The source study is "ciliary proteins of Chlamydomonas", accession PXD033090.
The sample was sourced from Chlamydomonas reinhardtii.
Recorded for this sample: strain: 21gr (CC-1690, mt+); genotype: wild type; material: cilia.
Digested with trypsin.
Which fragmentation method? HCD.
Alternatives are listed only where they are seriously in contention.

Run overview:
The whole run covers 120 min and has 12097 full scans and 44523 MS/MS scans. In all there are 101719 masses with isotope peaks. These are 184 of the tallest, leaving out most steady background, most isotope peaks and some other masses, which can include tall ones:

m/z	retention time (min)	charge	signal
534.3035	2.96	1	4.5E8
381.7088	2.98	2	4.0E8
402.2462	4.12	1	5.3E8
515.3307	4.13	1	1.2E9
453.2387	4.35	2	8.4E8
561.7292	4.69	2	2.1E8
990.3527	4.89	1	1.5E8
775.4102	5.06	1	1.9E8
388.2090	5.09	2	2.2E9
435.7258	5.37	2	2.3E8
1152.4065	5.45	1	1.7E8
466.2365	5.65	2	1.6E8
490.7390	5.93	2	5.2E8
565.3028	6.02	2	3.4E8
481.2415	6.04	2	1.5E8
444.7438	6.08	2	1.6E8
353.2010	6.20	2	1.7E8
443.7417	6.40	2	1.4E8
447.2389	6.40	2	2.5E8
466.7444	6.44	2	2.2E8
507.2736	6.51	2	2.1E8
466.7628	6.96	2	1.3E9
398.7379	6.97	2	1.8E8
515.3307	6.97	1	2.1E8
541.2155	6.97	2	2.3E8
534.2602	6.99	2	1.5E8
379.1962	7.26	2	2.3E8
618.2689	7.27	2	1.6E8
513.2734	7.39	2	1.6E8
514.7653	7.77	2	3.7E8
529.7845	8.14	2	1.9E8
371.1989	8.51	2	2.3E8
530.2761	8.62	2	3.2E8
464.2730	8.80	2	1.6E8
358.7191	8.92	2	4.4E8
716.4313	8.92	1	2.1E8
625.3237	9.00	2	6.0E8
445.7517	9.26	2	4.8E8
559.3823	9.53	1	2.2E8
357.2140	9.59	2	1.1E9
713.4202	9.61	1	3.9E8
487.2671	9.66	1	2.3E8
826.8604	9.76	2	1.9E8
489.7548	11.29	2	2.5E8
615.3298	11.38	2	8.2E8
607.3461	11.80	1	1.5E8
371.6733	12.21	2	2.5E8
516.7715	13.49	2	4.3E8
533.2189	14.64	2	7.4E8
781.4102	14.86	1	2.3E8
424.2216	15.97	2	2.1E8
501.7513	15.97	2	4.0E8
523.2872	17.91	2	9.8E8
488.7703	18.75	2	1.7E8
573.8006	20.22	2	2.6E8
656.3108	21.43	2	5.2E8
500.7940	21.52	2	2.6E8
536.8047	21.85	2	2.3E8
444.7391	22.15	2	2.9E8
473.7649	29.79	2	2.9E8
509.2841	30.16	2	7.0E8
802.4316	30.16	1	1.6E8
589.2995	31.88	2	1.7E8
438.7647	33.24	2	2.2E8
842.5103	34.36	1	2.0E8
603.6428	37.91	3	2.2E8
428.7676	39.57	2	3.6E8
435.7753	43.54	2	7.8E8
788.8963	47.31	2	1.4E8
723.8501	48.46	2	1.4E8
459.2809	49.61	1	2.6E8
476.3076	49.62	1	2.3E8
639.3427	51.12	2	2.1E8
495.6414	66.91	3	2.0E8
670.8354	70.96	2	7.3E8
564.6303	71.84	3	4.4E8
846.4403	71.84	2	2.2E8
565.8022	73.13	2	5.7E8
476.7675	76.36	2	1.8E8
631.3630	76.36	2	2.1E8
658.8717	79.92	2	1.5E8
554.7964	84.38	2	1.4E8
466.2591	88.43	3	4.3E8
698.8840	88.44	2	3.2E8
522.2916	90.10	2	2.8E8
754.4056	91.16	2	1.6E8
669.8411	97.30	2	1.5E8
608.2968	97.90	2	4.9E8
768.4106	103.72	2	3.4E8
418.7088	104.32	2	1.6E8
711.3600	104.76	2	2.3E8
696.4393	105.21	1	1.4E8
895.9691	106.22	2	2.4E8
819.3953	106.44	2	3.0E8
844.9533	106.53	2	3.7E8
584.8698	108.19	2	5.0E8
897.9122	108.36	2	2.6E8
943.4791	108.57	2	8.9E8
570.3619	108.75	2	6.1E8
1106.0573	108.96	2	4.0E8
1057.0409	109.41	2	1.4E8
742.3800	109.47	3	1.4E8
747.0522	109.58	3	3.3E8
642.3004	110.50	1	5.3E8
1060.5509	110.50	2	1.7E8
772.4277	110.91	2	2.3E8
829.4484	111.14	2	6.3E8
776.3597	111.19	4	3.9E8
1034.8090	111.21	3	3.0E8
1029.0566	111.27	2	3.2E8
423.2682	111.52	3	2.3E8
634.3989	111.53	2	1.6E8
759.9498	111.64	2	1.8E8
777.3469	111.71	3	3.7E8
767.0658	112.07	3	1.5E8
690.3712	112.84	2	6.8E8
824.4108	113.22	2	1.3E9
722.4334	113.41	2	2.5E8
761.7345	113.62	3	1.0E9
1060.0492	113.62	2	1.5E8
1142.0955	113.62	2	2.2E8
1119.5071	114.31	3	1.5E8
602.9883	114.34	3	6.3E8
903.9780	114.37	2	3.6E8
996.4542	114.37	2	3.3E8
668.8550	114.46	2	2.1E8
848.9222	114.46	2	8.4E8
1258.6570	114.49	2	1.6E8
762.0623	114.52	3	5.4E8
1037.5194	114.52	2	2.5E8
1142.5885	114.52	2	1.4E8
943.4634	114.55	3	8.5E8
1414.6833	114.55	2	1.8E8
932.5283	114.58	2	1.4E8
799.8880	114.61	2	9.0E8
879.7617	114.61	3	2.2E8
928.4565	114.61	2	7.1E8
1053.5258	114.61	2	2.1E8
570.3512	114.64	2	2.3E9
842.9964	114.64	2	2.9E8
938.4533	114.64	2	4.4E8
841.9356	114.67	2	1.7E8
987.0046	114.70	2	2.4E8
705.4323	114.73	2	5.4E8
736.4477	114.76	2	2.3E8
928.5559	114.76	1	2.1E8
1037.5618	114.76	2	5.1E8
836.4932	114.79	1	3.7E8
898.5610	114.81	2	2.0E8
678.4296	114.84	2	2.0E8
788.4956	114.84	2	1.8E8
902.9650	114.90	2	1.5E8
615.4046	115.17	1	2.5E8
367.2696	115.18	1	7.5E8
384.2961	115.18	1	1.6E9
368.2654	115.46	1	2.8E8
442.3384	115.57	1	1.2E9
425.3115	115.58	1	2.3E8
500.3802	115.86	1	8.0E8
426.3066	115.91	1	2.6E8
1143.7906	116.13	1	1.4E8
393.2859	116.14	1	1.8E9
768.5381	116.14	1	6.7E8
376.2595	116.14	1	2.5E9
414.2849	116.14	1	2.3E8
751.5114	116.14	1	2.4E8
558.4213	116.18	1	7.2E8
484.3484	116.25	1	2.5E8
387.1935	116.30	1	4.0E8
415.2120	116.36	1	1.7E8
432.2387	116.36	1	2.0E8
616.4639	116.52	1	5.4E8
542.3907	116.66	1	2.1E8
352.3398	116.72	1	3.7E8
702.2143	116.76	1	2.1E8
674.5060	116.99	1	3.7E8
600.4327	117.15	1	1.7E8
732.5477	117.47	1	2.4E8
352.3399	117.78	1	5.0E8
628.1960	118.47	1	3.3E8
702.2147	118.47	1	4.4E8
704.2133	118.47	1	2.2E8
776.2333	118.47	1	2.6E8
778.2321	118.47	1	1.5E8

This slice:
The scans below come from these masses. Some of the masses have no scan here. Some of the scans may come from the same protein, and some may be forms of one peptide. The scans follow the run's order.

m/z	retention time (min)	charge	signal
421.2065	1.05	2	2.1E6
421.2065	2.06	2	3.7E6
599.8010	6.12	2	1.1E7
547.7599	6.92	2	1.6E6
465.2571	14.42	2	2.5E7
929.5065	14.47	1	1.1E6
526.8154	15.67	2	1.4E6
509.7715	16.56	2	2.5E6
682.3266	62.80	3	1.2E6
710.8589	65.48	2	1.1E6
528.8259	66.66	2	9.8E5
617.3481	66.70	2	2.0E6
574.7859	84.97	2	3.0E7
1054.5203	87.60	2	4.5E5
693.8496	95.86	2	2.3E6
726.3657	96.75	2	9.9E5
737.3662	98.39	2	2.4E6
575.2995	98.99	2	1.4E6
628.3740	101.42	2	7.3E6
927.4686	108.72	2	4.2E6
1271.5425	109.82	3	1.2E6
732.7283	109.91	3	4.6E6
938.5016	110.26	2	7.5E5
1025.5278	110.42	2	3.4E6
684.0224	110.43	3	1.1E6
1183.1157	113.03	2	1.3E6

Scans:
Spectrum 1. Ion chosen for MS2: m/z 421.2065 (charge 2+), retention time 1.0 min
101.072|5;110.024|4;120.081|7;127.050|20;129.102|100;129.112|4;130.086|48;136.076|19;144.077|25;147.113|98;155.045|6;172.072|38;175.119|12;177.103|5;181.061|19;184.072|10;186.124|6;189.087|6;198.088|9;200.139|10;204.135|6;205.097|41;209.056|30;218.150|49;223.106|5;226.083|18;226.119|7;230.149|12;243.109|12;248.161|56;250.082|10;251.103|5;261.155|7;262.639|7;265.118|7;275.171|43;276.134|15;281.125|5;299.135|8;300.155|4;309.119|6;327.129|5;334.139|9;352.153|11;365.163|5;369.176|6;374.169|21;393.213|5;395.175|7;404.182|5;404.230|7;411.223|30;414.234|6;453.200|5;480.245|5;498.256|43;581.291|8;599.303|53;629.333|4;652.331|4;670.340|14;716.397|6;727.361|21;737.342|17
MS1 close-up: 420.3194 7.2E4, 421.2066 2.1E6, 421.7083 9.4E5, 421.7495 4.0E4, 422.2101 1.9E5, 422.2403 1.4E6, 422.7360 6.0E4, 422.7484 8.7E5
Candidate sequences:
  NGATSYTK (prob. 99%)
Source protein: Uncharacterized protein (CHLRE_09g392867v5, A0A2K3DCH9)
Assignments: 147.113 y1, 248.161 y2, 411.223 y3, 498.256 y4, 599.303 y5, 300.155 y5^2, 670.340 y6, 727.361 y7, 172.072 b2, 243.109 b3, 129.102 y1-H2O, 130.086 y1-NH3, 230.149 y2-H2O, 393.213 y3-H2O, 480.245 y4-H2O, 581.291 y5-H2O, 652.331 y6-H2O, 155.045 b2-NH3, 226.083 b3-NH3, 327.129 b4-NH3, 144.077 a2, 189.087 int TS, 223.106 int SY-CO, 251.103 int SY, 265.118 int YT, 334.139 int TSY-H2O, 352.153 int TSY, 453.200 int TSYT, 136.076 Imm-Y

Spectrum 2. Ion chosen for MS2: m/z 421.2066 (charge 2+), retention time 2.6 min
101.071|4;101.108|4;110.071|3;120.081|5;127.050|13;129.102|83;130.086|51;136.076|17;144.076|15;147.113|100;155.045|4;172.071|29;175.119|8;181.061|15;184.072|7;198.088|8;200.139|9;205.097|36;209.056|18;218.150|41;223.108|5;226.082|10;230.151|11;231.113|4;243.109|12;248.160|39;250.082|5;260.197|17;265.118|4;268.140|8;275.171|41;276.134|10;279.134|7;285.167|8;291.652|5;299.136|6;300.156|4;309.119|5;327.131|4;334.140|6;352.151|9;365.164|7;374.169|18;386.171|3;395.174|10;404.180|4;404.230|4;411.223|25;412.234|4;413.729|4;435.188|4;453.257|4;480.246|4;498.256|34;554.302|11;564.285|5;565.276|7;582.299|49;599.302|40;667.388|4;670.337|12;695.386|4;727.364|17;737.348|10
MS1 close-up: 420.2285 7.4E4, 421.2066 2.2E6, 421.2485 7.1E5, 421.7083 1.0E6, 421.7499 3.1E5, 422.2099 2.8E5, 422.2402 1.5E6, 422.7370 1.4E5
Same precursor as scan 1, but 2 min later. Shared peaks include that scan's y1, y2, y3, y4, y5, y5^2, y6 and y7.
Candidate sequences:
  NGATSYTK (prob. 99%)
Source protein: Uncharacterized protein (CHLRE_09g392867v5, A0A2K3DCH9)
Assignments: 147.113 y1, 248.160 y2, 411.223 y3, 498.256 y4, 599.302 y5, 300.156 y5^2, 670.337 y6, 727.364 y7, 172.071 b2, 243.109 b3, 129.102 y1-H2O, 130.086 y1-NH3, 230.151 y2-H2O, 480.246 y4-H2O, 155.045 b2-NH3, 226.082 b3-NH3, 327.131 b4-NH3, 144.076 a2, 265.118 int YT, 334.140 int TSY-H2O, 352.151 int TSY, 101.108 Imm-K, 136.076 Imm-Y

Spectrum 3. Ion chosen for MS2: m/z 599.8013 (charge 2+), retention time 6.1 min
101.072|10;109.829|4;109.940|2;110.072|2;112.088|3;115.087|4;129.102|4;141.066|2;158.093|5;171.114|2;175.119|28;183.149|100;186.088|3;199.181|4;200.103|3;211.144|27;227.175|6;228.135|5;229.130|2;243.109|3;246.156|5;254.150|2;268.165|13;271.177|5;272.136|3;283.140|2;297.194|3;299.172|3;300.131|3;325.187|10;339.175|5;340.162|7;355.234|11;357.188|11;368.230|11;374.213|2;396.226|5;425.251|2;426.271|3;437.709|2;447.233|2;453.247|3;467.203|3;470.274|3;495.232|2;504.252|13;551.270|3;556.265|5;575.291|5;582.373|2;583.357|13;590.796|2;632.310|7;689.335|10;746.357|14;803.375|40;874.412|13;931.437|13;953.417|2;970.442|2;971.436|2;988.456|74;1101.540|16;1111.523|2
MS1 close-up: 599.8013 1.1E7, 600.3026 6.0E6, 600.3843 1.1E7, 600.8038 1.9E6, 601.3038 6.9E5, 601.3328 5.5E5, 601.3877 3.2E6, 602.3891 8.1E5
Candidate sequences:
  PLGGAGGGGAGGGASR (prob. 98%)
Source protein: Cilia- and flagella-associated protein 43 (CHLRE_16g691440v5, A0A2K3CWA0)
Assignments: 175.119 y1, 447.233 y5, 504.252 y6, 575.291 y7, 632.310 y8, 689.335 y9, 746.357 y10, 803.375 y11, 874.412 y12, 437.709 y12^2, 931.437 y13, 988.456 y14, 1101.540 y15, 551.270 y15^2, 211.144 b2, 268.165 b3, 325.187 b4, 396.226 b5, 453.247 b6, 158.093 y1-NH3, 970.442 y14-H2O, 971.436 y14-NH3, 183.149 a2, 297.194 a4, 368.230 a5, 425.251 a6, 590.796 prec-H2O^2, 171.114 int LG, 186.088 int GGA, 228.135 int LGG, 243.109 int GGAG, 299.172 int LGGA, 112.088 Imm-R-NH3

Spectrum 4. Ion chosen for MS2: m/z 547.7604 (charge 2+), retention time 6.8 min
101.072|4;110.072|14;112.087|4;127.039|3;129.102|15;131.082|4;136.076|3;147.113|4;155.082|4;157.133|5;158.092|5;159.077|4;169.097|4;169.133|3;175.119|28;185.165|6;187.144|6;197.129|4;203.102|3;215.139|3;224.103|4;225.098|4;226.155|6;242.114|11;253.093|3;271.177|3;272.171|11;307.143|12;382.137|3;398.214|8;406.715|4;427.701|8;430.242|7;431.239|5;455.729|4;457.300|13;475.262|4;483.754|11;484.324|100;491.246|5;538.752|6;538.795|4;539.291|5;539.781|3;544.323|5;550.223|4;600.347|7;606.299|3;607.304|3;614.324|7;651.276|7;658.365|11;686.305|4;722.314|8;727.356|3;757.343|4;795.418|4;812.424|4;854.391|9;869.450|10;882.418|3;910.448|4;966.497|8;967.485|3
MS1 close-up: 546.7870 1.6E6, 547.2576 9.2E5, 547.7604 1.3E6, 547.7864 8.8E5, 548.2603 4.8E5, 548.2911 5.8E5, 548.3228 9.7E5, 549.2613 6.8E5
Candidate sequences:
  ASTLATGADC(cam)K (prob. 90%)
Source protein: a variant or close relative of Uncharacterized protein (CHLRE_09g392867v5, A0A2K3DCH9)
Assignments: 147.113 y1, 307.143 y2, 550.223 y5, 651.276 y6, 722.314 y7, 159.077 b2, 129.102 y1-H2O, 242.114 b3-H2O, 131.082 a2, 538.752 prec-H2O^2

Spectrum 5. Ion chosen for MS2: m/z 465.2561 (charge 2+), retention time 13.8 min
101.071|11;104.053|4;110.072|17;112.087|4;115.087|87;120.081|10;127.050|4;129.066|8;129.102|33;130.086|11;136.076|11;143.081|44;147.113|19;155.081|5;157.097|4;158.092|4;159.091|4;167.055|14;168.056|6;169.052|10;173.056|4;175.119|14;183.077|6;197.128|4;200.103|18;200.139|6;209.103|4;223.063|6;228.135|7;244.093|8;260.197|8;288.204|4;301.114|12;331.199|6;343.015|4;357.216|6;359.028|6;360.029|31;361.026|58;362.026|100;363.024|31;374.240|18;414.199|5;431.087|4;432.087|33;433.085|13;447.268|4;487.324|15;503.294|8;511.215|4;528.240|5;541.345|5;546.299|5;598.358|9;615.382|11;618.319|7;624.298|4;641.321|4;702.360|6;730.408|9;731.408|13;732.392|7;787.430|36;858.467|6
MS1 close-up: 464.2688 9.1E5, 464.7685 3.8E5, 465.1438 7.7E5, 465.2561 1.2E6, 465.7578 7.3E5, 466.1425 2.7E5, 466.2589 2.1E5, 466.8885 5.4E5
Candidate sequences:
  AAGDQLNIK (prob. 99%)
Source protein: a variant or close relative of Uncharacterized protein (CHLRE_09g392867v5, A0A2K3DCH9)
Assignments: 147.113 y1, 260.197 y2, 374.240 y3, 487.324 y4, 615.382 y5, 730.408 y6, 787.430 y7, 858.467 y8, 143.081 b2, 200.103 b3, 129.102 y1-H2O, 130.086 y1-NH3, 357.216 y3-NH3, 598.358 y5-NH3, 115.087 a2, 244.093 int AGD, 301.114 int GDQ, 414.199 int GDQL, 101.071 Imm-Q

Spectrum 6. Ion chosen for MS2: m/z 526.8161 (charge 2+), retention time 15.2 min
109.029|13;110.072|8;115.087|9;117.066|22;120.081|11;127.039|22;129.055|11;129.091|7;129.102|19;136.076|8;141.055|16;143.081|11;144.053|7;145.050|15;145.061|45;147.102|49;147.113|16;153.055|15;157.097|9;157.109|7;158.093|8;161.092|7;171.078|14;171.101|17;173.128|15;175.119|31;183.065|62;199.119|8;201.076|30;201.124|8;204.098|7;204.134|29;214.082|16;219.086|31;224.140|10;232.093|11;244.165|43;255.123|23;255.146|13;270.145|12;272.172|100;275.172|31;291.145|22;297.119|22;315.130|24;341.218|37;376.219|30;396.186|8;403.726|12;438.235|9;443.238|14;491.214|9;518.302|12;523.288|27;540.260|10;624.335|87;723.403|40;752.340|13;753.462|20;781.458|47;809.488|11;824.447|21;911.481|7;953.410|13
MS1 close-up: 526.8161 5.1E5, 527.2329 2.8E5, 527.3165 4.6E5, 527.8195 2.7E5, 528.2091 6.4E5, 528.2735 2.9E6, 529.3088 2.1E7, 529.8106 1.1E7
Candidate sequences:
  RSPVVIEPR (prob. 90%)
Source protein: a variant or close relative of Uncharacterized protein (CHLRE_09g392867v5, A0A2K3DCH9)
Assignments: 175.119 y1, 272.172 y2, 809.488 y7, 781.458 b7, 157.109 y1-H2O, 158.093 y1-NH3, 255.146 y2-NH3, 753.462 a7, 518.302 prec-NH3^2

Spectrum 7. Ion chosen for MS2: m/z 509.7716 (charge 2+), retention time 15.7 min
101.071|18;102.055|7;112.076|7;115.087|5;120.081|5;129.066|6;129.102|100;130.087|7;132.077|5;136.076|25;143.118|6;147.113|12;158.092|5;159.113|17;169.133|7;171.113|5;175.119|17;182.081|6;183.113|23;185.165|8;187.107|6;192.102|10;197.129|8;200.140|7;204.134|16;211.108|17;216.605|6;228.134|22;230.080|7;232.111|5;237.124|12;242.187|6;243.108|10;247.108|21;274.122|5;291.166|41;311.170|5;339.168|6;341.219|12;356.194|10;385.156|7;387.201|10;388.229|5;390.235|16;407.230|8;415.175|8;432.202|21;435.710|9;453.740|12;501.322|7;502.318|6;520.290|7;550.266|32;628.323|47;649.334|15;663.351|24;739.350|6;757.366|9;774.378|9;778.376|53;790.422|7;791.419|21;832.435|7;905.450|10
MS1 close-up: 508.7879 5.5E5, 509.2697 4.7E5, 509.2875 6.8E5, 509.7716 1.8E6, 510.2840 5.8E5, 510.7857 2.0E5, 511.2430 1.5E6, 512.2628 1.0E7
Candidate sequences:
  LNQLC(cam)VSGK (prob. 99%)
Source protein: Pherophorin-C3 protein (CHLRE_06g278162v5, Q3HTK4)
Assignments: 147.113 y1, 204.134 y2, 291.166 y3, 390.235 y4, 550.266 y5, 663.351 y6, 905.450 y8, 228.134 b2, 356.194 b3, 129.102 y1-H2O, 130.087 y1-NH3, 187.107 y2-NH3, 774.378 y7-NH3, 387.201 y7-H2O^2, 211.108 b2-NH3, 339.168 b3-NH3, 200.140 a2, 101.071 Imm-Q

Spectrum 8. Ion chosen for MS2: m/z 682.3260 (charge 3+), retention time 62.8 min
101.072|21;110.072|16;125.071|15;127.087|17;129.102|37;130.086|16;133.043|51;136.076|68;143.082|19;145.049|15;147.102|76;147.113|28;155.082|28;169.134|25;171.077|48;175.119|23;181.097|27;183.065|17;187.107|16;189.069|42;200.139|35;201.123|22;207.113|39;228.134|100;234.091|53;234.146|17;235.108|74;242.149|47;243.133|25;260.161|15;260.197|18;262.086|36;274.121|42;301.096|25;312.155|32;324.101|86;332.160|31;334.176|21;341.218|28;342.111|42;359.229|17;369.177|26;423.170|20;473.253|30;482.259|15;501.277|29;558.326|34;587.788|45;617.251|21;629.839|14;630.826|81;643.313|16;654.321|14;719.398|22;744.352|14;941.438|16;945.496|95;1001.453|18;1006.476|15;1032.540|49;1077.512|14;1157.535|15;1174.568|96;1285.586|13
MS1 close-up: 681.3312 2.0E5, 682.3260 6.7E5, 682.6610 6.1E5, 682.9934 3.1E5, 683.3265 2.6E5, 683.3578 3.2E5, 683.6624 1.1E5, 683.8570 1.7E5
Candidate sequences:
  C(cam)TGPVDLQPAC(cam)C(cam)KPNLSK (prob. 90%)
Source protein: Pherophorin-C3 protein (CHLRE_06g278162v5, Q3HTK4)
Assignments: 147.113 y1, 234.146 y2, 558.326 y5, 1006.476 y8, 1077.512 y9, 1174.568 y10, 587.788 y10^2, 262.086 b2, 129.102 y1-H2O, 130.086 y1-NH3, 1157.535 y10-NH3, 1285.586 y11-NH3, 643.313 y11-NH3^2, 301.096 b3-H2O, 133.043 a1, 234.091 a2, 312.155 int PVD, 369.177 int GPVD, 617.251 int PAC(cam)C(cam)K, 101.072 Imm-Q

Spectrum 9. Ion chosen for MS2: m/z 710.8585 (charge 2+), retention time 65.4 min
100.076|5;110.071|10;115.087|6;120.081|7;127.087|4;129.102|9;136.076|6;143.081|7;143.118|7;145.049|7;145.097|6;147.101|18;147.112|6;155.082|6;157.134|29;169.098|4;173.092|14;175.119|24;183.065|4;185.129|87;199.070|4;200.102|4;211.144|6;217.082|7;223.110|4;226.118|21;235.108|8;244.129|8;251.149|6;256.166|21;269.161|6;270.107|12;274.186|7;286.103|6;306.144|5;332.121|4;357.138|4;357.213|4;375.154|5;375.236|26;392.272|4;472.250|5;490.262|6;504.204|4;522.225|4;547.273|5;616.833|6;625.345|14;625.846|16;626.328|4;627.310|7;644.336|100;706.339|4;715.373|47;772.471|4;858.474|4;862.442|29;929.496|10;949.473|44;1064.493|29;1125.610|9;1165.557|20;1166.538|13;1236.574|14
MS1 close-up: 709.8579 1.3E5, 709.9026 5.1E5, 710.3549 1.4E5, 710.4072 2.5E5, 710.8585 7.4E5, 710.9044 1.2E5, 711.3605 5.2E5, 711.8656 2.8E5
Candidate sequences:
  LAATDSFAPGDTVR (prob. 99%)
Source protein: a variant or close relative of Uncharacterized protein (CHLRE_09g392867v5, A0A2K3DCH9)
Assignments: 175.119 y1, 274.186 y2, 375.236 y3, 490.262 y4, 644.336 y6, 715.373 y7, 862.442 y8, 949.473 y9, 1064.493 y10, 1165.557 y11, 1236.574 y12, 185.129 b2, 256.166 b3, 357.213 b4, 706.339 b7, 472.250 y4-H2O, 626.328 y6-H2O, 627.310 y6-NH3, 157.134 a2, 115.087 int AA-CO, 127.087 int PG-CO, 143.081 int AA, 145.097 int AT-CO, 155.082 int PG, 169.098 int AP, 173.092 int AT, 199.070 int TD-H2O, 217.082 int TD, 226.118 int APG, 235.108 int SF, 244.129 int AAT, 270.107 int PGD, 306.144 int SFA, 375.154 int ATDS, 120.081 Imm-F

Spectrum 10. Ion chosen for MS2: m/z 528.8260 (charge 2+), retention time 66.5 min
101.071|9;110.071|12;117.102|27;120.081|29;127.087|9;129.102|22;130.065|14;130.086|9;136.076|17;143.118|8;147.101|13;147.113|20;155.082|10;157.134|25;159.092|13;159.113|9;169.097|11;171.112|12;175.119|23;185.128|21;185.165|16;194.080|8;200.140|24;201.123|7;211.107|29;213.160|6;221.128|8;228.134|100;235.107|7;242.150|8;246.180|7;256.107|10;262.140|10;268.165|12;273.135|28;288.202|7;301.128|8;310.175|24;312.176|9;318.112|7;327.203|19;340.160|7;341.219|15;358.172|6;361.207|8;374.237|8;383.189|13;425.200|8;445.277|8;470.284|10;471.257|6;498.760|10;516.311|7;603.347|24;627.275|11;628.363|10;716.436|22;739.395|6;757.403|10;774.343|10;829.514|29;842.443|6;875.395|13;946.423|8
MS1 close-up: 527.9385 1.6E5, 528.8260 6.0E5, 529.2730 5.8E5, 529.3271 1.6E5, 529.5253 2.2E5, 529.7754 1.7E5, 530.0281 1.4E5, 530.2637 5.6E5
Candidate sequences:
  VQLLSAAGAVK (prob. 99%)
Source protein: Uncharacterized protein (CHLRE_09g392867v5, A0A2K3DCH9)
Assignments: 147.113 y1, 246.180 y2, 374.237 y4, 445.277 y5, 516.311 y6, 603.347 y7, 716.436 y8, 829.514 y9, 228.134 b2, 341.219 b3, 129.102 y1-H2O, 130.086 y1-NH3, 470.284 y10-H2O^2, 211.107 b2-NH3, 200.140 a2, 101.071 Imm-Q

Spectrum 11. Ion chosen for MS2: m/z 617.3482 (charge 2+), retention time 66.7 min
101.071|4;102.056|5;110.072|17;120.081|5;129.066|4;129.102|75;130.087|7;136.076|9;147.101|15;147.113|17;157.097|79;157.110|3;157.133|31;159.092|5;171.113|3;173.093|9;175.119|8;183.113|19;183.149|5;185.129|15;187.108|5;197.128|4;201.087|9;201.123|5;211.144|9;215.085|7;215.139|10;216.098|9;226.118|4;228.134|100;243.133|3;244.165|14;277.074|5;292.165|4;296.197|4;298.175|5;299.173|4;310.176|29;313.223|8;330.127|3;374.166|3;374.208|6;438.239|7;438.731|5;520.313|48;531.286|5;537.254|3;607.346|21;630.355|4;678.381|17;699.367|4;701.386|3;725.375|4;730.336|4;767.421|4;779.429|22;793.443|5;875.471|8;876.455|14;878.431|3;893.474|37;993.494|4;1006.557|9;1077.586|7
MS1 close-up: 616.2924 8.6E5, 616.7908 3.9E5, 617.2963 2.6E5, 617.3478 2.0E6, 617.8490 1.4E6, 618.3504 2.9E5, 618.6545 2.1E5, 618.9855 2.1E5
Candidate sequences:
  GVALNTASPIYK (prob. 99%)
Source protein: a variant or close relative of Uncharacterized protein (CHLRE_09g392867v5, A0A2K3DCH9)
Assignments: 147.113 y1, 310.176 y2, 520.313 y4, 607.346 y5, 678.381 y6, 779.429 y7, 893.474 y8, 1006.557 y9, 1077.586 y10, 157.097 b2, 228.134 b3, 130.087 y1-NH3, 292.165 y2-H2O, 875.471 y8-H2O, 876.455 y8-NH3, 438.731 y8-NH3^2, 438.239 b5-NH3, 129.102 a2, 157.133 int AL-CO, 171.113 int VA, 173.093 int TA, 183.149 int PI-CO, 185.129 int AL, 211.144 int PI, 216.098 int NT, 298.175 int SPI, 299.173 int ALN, 374.166 int NTAS, 374.208 int PIY, 136.076 Imm-Y

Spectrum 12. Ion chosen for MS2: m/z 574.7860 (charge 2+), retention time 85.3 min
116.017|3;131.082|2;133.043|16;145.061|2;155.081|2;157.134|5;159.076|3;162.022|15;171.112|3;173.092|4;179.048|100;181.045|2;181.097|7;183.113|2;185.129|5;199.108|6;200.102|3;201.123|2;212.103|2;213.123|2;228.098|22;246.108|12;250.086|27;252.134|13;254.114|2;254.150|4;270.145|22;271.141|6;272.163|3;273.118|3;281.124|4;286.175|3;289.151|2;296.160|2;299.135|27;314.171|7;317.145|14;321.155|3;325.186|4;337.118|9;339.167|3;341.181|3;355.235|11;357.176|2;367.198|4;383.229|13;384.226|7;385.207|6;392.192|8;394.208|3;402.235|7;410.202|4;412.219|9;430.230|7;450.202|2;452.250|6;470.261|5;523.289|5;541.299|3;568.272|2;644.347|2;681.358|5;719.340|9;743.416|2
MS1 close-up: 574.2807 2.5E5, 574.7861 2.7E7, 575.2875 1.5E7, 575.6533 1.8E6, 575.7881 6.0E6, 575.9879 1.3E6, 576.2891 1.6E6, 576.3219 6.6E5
Candidate sequences:
  SGTALPTALSAC(cam) (prob. 99%)
Source protein: Uncharacterized protein (CHLRE_09g392867v5, A0A2K3DCH9)
Assignments: 179.048 y1, 250.086 y2, 337.118 y3, 450.202 y4, 719.340 y7, 145.061 b2, 246.108 b3, 317.145 b4, 430.230 b5, 228.098 b3-H2O, 299.135 b4-H2O, 412.219 b5-H2O, 681.358 b8-H2O, 289.151 a4, 402.235 a5, 131.082 int GT-CO, 155.081 int TA-H2O, 157.134 int AL-CO, 159.076 int GT, 171.112 int PT-CO, 173.092 int TA, 181.097 int PT-H2O, 183.113 int LS-H2O, 185.129 int AL, 199.108 int PT, 201.123 int LS, 252.134 int PTA-H2O, 254.150 int ALS-H2O, 270.145 int PTA, 272.163 int ALS, 286.175 int TAL, 383.229 int TALP, 470.261 int PTALS, 541.299 int PTALSA, 133.043 Imm-C(cam)

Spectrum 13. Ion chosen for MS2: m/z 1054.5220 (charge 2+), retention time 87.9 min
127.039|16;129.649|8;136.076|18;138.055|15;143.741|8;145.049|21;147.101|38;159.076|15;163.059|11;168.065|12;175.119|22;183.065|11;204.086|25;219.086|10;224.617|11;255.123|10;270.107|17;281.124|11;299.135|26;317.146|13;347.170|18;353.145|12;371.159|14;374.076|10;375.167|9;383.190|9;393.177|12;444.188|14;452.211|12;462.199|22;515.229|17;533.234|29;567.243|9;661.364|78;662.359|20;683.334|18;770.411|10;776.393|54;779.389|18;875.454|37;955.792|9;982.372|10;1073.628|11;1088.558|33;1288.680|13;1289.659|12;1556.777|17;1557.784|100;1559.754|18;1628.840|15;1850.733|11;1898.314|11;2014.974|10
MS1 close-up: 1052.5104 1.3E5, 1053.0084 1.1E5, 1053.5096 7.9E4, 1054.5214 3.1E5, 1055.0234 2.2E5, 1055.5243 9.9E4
Candidate sequences:
  SAGTYAPGDTVNVVN(deam)GQSTLR (prob. 99%)
Source protein: a variant or close relative of Uncharacterized protein (CHLRE_09g392867v5, A0A2K3DCH9)
Assignments: 175.119 y1, 661.364 y6, 776.393 y7, 875.454 y8, 1088.558 y10, 1288.680 y12, 1557.784 y15, 779.389 y15^2, 1628.840 y16, 159.076 b2, 317.146 b4, 299.135 b4-H2O, 462.199 b5-H2O, 533.234 b6-H2O, 270.107 int PGD, 393.177 int AGTY, 136.076 Imm-Y

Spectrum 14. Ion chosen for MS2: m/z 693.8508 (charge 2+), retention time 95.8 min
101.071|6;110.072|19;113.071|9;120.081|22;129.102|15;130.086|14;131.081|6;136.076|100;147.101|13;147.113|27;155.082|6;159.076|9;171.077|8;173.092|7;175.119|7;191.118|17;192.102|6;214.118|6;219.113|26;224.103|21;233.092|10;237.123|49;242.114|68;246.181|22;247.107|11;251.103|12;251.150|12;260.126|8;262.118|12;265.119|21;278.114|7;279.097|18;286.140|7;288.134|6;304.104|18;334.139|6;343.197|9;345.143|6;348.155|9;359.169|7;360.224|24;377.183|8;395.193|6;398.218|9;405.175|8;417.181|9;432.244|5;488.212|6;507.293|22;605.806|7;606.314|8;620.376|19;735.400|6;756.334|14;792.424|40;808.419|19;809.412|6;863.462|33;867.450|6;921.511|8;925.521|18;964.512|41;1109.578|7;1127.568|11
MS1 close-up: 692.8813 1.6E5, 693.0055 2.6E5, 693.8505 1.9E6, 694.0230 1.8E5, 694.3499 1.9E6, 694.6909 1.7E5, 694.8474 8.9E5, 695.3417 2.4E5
Candidate sequences:
  ASTYTAGDIFNVK (prob. 99%)
Source protein: Uncharacterized protein (CHLRE_09g392867v5, A0A2K3DCH9)
Assignments: 147.113 y1, 246.181 y2, 360.224 y3, 507.293 y4, 620.376 y5, 735.400 y6, 792.424 y7, 863.462 y8, 964.512 y9, 1127.568 y10, 159.076 b2, 260.126 b3, 129.102 y1-H2O, 130.086 y1-NH3, 343.197 y3-NH3, 605.806 y11-H2O^2, 242.114 b3-H2O, 405.175 b4-H2O, 131.081 a2, 155.082 int TA-H2O, 173.092 int TA, 214.118 int NV, 237.123 int TY-CO, 247.107 int TY-H2O, 262.118 int FN, 265.119 int TY, 286.140 int GDI, 345.143 int TAGD, 120.081 Imm-F, 136.076 Imm-Y

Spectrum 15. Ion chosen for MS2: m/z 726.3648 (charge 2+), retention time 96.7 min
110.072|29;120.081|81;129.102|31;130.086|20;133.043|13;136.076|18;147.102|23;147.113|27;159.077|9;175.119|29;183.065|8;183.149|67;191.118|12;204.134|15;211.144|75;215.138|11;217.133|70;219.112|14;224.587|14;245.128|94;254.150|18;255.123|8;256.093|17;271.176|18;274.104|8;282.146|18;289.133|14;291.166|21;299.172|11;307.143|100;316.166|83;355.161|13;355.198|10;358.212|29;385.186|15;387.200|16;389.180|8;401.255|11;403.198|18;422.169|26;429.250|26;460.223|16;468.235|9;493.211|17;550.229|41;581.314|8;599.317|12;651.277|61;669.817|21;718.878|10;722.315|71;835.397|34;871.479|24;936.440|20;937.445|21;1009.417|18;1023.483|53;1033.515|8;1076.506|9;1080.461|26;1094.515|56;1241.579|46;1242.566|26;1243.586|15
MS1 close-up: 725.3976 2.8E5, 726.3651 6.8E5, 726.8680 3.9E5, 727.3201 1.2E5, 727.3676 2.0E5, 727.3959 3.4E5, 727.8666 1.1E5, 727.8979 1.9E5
Compared with scan 4, this peptide measures about 357.21 Da heavier. Shared peaks include scan 4's y1, y2, y5, y6 and y7.
Candidate sequences:
  LPFASTLATGADC(cam)K (prob. 99%)
Source protein: a variant or close relative of Uncharacterized protein (CHLRE_09g392867v5, A0A2K3DCH9)
Assignments: 147.113 y1, 307.143 y2, 422.169 y3, 493.211 y4, 550.229 y5, 651.277 y6, 722.315 y7, 835.397 y8, 936.440 y9, 1023.483 y10, 1094.515 y11, 1241.579 y12, 669.817 y13^2, 211.144 b2, 358.212 b3, 429.250 b4, 129.102 y1-H2O, 130.086 y1-NH3, 289.133 y2-H2O, 1076.506 y11-H2O, 599.317 b6-H2O, 183.149 a2, 401.255 a4, 159.077 int AS, 191.118 int FA-CO, 215.138 int TL, 217.133 int PF-CO, 219.112 int FA, 245.128 int PF, 316.166 int PFA, 403.198 int PFAS, 120.081 Imm-F, 133.043 Imm-C(cam), 937.445 y9+i

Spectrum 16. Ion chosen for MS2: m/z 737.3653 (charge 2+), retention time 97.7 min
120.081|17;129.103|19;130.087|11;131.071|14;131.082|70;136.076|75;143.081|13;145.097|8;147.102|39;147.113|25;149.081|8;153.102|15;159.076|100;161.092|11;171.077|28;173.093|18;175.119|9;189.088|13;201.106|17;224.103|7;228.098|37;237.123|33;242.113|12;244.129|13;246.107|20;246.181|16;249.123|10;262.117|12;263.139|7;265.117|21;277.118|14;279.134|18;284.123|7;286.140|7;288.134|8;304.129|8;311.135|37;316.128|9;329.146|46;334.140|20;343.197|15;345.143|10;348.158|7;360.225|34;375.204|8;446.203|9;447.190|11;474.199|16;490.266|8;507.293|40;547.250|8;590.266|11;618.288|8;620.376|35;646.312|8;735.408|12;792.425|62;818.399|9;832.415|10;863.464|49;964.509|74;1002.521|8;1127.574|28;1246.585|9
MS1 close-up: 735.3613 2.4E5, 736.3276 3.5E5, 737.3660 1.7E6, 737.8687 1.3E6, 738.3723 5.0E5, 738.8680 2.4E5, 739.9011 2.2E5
Against scan 14, the neutral mass is about 87.03 Da heavier. The peaks in common include that scan's y3, y4, y5, y6, y7, y8, y9 and y10. Moved by the same mass: that scan's b2 to 246.107 (b3 here).
Candidate sequences:
  SASTYTAGDIFNVK (prob. 99%)
Source protein: Uncharacterized protein (CHLRE_09g392867v5, A0A2K3DCH9)
Assignments: 147.113 y1, 246.181 y2, 360.225 y3, 507.293 y4, 620.376 y5, 735.408 y6, 792.425 y7, 863.464 y8, 964.509 y9, 1127.574 y10, 159.076 b2, 246.107 b3, 129.103 y1-H2O, 130.087 y1-NH3, 343.197 y3-NH3, 490.266 y4-NH3, 228.098 b3-H2O, 329.146 b4-H2O, 131.082 a2, 145.097 int TA-CO, 161.092 int ST-CO, 171.077 int ST-H2O, 173.093 int TA, 189.088 int ST, 237.123 int TY-CO, 262.117 int FN, 265.117 int TY, 286.140 int GDI, 345.143 int TAGD, 375.204 int IFN, 120.081 Imm-F, 136.076 Imm-Y

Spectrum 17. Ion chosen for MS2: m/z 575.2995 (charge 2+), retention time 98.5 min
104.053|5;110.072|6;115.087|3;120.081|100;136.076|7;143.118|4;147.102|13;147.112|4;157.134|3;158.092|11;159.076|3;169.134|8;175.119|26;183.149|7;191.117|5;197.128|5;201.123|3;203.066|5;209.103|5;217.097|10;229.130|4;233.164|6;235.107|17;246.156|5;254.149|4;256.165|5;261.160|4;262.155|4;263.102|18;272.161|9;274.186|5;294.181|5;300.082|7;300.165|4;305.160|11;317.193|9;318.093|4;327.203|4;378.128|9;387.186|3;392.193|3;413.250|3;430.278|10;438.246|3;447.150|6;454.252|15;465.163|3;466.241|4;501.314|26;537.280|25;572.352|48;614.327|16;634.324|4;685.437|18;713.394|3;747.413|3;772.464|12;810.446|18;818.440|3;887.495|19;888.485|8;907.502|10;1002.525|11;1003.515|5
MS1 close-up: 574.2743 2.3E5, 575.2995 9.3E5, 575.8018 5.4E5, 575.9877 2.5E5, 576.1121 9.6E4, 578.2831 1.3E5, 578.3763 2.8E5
Candidate sequences:
  FDDSLAALAAR (prob. 99%)
Source protein: Cilia- and flagella-associated protein 43 (CHLRE_16g691440v5, A0A2K3CWA0)
Assignments: 175.119 y1, 246.156 y2, 317.193 y3, 430.278 y4, 501.314 y5, 572.352 y6, 685.437 y7, 772.464 y8, 887.495 y9, 1002.525 y10, 263.102 b2, 378.128 b3, 465.163 b4, 158.092 y1-NH3, 229.130 y2-NH3, 300.165 y3-NH3, 413.250 y4-NH3, 447.150 b4-H2O, 235.107 a2, 201.123 int SL, 203.066 int DS, 254.149 int SLA-H2O, 256.165 int LAA, 272.161 int SLA, 300.082 int DDS-H2O, 318.093 int DDS, 327.203 int AALA, 387.186 int DSLA, 120.081 Imm-F
Probably co-isolated: HASGLAPLAPPVPNEVR, 3+, precursor 575.65. Ions: 209.103 b2, 274.186 y2, 466.241 b5, 537.280 b6, 614.327 y5, 713.394 y6, 747.413 b8, 810.446 y7, 907.502 y8

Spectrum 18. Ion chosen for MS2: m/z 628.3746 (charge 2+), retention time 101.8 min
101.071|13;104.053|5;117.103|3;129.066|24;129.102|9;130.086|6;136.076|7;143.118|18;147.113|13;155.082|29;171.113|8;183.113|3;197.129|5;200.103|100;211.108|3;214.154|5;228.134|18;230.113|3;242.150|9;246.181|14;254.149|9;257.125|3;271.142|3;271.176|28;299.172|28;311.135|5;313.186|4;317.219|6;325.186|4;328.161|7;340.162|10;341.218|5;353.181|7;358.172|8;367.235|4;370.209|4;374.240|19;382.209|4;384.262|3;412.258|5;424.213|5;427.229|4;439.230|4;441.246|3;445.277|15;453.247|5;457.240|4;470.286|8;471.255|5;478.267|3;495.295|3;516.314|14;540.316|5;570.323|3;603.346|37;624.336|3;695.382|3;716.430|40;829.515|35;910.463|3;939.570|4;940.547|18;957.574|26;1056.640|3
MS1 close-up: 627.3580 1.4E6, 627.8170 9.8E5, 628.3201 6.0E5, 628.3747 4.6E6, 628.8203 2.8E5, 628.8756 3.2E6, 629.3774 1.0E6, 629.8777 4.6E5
Compared with scan 10, the neutral mass is about 199.10 Da heavier. Shared peaks include that scan's y1, y2, y4, y5, y6, y7, y8 and y9. Shifted by that mass: that scan's b2 to 427.229 (b5 here), b3 to 540.316 (b6 here).
Candidate sequences:
  GAAVQLLSAAGAVK (prob. 99%)
Source protein: Uncharacterized protein (CHLRE_09g392867v5, A0A2K3DCH9)
Assignments: 147.113 y1, 246.181 y2, 317.219 y3, 374.240 y4, 445.277 y5, 516.314 y6, 603.346 y7, 716.430 y8, 829.515 y9, 957.574 y10, 1056.640 y11, 129.066 b2, 200.103 b3, 299.172 b4, 427.229 b5, 540.316 b6, 129.102 y1-H2O, 130.086 y1-NH3, 939.570 y10-H2O, 940.547 y10-NH3, 470.286 y10-H2O^2, 101.071 a2, 271.176 a4, 143.118 int AV-CO, 171.113 int AV, 214.154 int QL-CO, 228.134 int VQ, 230.113 int SAA, 242.150 int QL, 271.142 int AAGA, 341.218 int VQL, 370.209 int AAVQ, 412.258 int AVQL

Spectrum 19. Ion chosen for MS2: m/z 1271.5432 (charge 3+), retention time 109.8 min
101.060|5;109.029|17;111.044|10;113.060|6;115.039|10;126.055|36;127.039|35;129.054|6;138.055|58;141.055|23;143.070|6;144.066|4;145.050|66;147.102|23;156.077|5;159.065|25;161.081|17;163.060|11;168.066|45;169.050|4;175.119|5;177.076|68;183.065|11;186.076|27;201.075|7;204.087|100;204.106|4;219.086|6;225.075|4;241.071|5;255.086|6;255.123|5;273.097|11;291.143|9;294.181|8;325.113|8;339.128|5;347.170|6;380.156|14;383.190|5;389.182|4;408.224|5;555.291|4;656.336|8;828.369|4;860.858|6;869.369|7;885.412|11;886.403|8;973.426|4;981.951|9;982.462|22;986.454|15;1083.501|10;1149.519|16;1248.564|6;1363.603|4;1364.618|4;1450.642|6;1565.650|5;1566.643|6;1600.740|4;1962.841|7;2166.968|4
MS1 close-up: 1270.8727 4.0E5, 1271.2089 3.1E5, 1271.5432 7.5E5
Candidate sequences: no confident match

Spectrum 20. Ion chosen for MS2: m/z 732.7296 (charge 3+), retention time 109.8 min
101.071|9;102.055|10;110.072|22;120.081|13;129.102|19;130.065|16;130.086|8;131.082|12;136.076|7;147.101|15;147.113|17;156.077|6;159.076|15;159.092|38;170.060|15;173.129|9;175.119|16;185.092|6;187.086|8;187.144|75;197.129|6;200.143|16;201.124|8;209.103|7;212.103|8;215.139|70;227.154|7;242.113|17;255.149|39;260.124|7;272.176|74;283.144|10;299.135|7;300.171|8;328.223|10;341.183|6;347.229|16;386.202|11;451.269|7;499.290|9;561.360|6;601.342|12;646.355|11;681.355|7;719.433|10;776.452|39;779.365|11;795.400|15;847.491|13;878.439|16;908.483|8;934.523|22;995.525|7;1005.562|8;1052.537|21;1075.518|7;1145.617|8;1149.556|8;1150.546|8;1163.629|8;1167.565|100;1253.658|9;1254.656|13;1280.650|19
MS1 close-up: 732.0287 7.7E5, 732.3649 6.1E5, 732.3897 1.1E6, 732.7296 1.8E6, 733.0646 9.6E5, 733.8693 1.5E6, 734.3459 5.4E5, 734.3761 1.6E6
Candidate sequences:
  TLLTTGAC(cam)TLGTASAGGTTITVK isolated at M+1 (prob. 99%)
Source protein: a variant or close relative of Uncharacterized protein (CHLRE_09g392867v5, A0A2K3DCH9)
Assignments: 147.113 y1, 347.229 y3, 561.360 y5, 719.433 y7, 776.452 y8, 847.491 y9, 934.523 y10, 1005.562 y11, 1163.629 y13, 215.139 b2, 328.223 b3, 129.102 y1-H2O, 130.086 y1-NH3, 272.176 y5-H2O^2, 1145.617 y13-H2O, 197.129 b2-H2O, 187.144 a2, 242.113 int TTG-H2O, 260.124 int TTG

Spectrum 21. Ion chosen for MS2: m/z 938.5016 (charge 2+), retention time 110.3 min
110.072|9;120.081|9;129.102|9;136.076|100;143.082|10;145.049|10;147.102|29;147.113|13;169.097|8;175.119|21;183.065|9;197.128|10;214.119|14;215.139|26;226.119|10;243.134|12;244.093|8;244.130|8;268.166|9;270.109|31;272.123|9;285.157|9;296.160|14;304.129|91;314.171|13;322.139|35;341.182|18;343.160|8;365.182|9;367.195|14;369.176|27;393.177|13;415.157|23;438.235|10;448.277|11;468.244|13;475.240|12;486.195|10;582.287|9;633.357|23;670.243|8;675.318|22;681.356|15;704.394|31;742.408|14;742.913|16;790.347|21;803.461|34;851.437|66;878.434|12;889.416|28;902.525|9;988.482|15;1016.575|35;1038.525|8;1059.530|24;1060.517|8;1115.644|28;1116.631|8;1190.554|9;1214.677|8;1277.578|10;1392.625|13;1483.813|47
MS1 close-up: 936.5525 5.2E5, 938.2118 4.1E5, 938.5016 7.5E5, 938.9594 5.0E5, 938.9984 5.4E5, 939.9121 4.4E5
Candidate sequences:
  GTYAPGDVVNVVAGQSTLK (prob. 90%)
Source protein: Uncharacterized protein (CHLRE_09g392867v5, A0A2K3DCH9)
Assignments: 147.113 y1, 448.277 y4, 633.357 y6, 704.394 y7, 803.461 y8, 902.525 y9, 1016.575 y10, 1115.644 y11, 1483.813 y15, 742.408 y15^2, 322.139 b3, 393.177 b4, 129.102 y1-H2O, 304.129 b3-H2O, 365.182 a4, 226.119 int APG, 270.109 int PGD, 272.123 int GDV, 314.171 int DVV, 369.176 int PGDV, 468.244 int PGDVV, 582.287 int PGDVVN, 136.076 Imm-Y, 742.913 y15^2+i

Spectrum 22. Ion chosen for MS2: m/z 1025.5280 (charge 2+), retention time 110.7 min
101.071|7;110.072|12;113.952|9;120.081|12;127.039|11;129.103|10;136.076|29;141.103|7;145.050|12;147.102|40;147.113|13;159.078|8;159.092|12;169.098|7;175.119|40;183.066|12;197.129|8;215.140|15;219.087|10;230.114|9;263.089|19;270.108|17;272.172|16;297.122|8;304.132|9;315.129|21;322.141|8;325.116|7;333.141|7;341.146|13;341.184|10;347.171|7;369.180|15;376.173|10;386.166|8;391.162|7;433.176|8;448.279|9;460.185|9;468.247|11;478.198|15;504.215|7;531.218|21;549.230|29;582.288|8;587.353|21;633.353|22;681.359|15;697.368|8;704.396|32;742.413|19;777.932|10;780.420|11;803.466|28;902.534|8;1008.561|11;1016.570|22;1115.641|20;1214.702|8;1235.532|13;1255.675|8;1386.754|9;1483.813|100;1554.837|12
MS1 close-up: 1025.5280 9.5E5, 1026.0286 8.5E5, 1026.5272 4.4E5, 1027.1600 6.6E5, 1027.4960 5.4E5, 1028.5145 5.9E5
Compared with scan 21, this peptide measures about 174.05 Da heavier. Recurring here: scan 21's y6, y7, y8, y9, y10, y11, y15 and y15^2.
Candidate sequences:
  SSGTYAPGDVVNVVAGQSTLK (prob. 99%)
Source protein: Uncharacterized protein (CHLRE_09g392867v5, A0A2K3DCH9)
Assignments: 147.113 y1, 448.279 y4, 633.353 y6, 704.396 y7, 803.466 y8, 902.534 y9, 1016.570 y10, 1115.641 y11, 1214.702 y12, 1386.754 y14, 1483.813 y15, 742.413 y15^2, 1554.837 y16, 777.932 y16^2, 333.141 b4, 129.103 y1-H2O, 315.129 b4-H2O, 478.198 b5-H2O, 549.230 b6-H2O, 141.103 int AP-CO, 159.078 int GT, 169.098 int AP, 197.129 int TL-H2O, 215.140 int TL, 270.108 int PGD, 304.132 int GTY-H2O, 322.141 int GTY, 341.146 int APGD, 369.180 int PGDV, 468.247 int PGDVV, 582.288 int PGDVVN, 101.071 Imm-Q, 136.076 Imm-Y

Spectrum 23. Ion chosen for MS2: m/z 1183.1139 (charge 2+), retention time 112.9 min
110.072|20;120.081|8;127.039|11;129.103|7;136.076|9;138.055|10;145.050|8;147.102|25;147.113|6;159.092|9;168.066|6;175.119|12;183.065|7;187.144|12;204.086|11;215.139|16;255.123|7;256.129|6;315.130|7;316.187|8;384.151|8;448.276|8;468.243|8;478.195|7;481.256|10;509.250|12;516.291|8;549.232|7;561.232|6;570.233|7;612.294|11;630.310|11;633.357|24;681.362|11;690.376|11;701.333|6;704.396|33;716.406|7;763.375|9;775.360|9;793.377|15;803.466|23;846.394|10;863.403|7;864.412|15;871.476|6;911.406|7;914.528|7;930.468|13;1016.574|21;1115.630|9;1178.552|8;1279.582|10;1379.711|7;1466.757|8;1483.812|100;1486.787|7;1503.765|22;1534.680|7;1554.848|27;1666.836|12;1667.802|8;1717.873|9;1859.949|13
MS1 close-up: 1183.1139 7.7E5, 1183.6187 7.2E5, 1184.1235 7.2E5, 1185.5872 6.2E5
Against scan 22, the neutral mass is about 315.17 Da heavier. The peaks in common include that scan's y1, y4, y6, y7, y8, y10, y15 and y16.
Candidate sequences:
  TLTSSGTYAPGDVVNVVAGQSTLK (prob. 90%)
Source protein: Uncharacterized protein (CHLRE_09g392867v5, A0A2K3DCH9)
Assignments: 147.113 y1, 448.276 y4, 633.357 y6, 704.396 y7, 803.466 y8, 1016.574 y10, 1483.812 y15, 1554.848 y16, 215.139 b2, 316.187 b3, 129.103 y1-H2O, 630.310 b7-H2O, 793.377 b8-H2O, 864.412 b9-H2O, 187.144 a2, 468.243 int PGDVV, 136.076 Imm-Y

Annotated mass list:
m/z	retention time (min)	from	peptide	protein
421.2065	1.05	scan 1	NGATSYTK	Uncharacterized protein (A0A2K3DCH9)
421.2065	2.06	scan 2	NGATSYTK	Uncharacterized protein (A0A2K3DCH9)
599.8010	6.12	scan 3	PLGGAGGGGAGGGASR	Cilia- and flagella-associated protein 43 (A0A2K3CWA0)
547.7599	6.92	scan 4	ASTLATGADC(cam)K	a variant or close relative of Uncharacterized protein (A0A2K3DCH9)
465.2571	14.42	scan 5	AAGDQLNIK	a variant or close relative of Uncharacterized protein (A0A2K3DCH9)
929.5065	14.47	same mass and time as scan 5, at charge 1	AAGDQLNIK	a variant or close relative of Uncharacterized protein (A0A2K3DCH9)
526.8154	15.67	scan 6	RSPVVIEPR	a variant or close relative of Uncharacterized protein (A0A2K3DCH9)
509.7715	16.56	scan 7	LNQLC(cam)VSGK	Pherophorin-C3 protein (Q3HTK4)
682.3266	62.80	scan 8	C(cam)TGPVDLQPAC(cam)C(cam)KPNLSK	Pherophorin-C3 protein (Q3HTK4)
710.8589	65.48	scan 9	LAATDSFAPGDTVR	a variant or close relative of Uncharacterized protein (A0A2K3DCH9)
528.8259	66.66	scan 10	VQLLSAAGAVK	Uncharacterized protein (A0A2K3DCH9)
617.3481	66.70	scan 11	GVALNTASPIYK	a variant or close relative of Uncharacterized protein (A0A2K3DCH9)
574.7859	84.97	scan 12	SGTALPTALSAC(cam)	Uncharacterized protein (A0A2K3DCH9)
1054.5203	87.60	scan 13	SAGTYAPGDTVNVVN(deam)GQSTLR	a variant or close relative of Uncharacterized protein (A0A2K3DCH9)
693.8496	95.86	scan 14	ASTYTAGDIFNVK	Uncharacterized protein (A0A2K3DCH9)
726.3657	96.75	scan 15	LPFASTLATGADC(cam)K	a variant or close relative of Uncharacterized protein (A0A2K3DCH9)
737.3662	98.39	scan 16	SASTYTAGDIFNVK	Uncharacterized protein (A0A2K3DCH9)
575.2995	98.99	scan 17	FDDSLAALAAR	Cilia- and flagella-associated protein 43 (A0A2K3CWA0)
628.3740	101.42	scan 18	GAAVQLLSAAGAVK	Uncharacterized protein (A0A2K3DCH9)
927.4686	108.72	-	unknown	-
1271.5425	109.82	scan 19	unknown	-
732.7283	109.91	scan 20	TLLTTGAC(cam)TLGTASAGGTTITVK isolated at M+1	a variant or close relative of Uncharacterized protein (A0A2K3DCH9)
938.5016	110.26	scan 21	GTYAPGDVVNVVAGQSTLK	Uncharacterized protein (A0A2K3DCH9)
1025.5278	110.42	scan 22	SSGTYAPGDVVNVVAGQSTLK	Uncharacterized protein (A0A2K3DCH9)
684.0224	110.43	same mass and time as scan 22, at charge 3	SSGTYAPGDVVNVVAGQSTLK	Uncharacterized protein (A0A2K3DCH9)
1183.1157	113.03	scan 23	TLTSSGTYAPGDVVNVVAGQSTLK	Uncharacterized protein (A0A2K3DCH9)

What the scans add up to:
- Scans 1, 2, 4, 5, 6, 9, 10, 11, 12, 13, 14, 15, 16, 18, 20, 21, 22 and 23: 17 peptides of Uncharacterized protein (CHLRE_09g392867v5, A0A2K3DCH9) or of its close relatives.
- Scans 3 and 17: 2 peptides of Cilia- and flagella-associated protein 43 (CHLRE_16g691440v5, A0A2K3CWA0). These scans cover residues 636-651 and 1330-1340 of its 1950 residues.
- Scans 7 and 8: 2 peptides of Pherophorin-C3 protein (CHLRE_06g278162v5, Q3HTK4). These scans cover residues 83-100 and 411-419 of its 443 residues.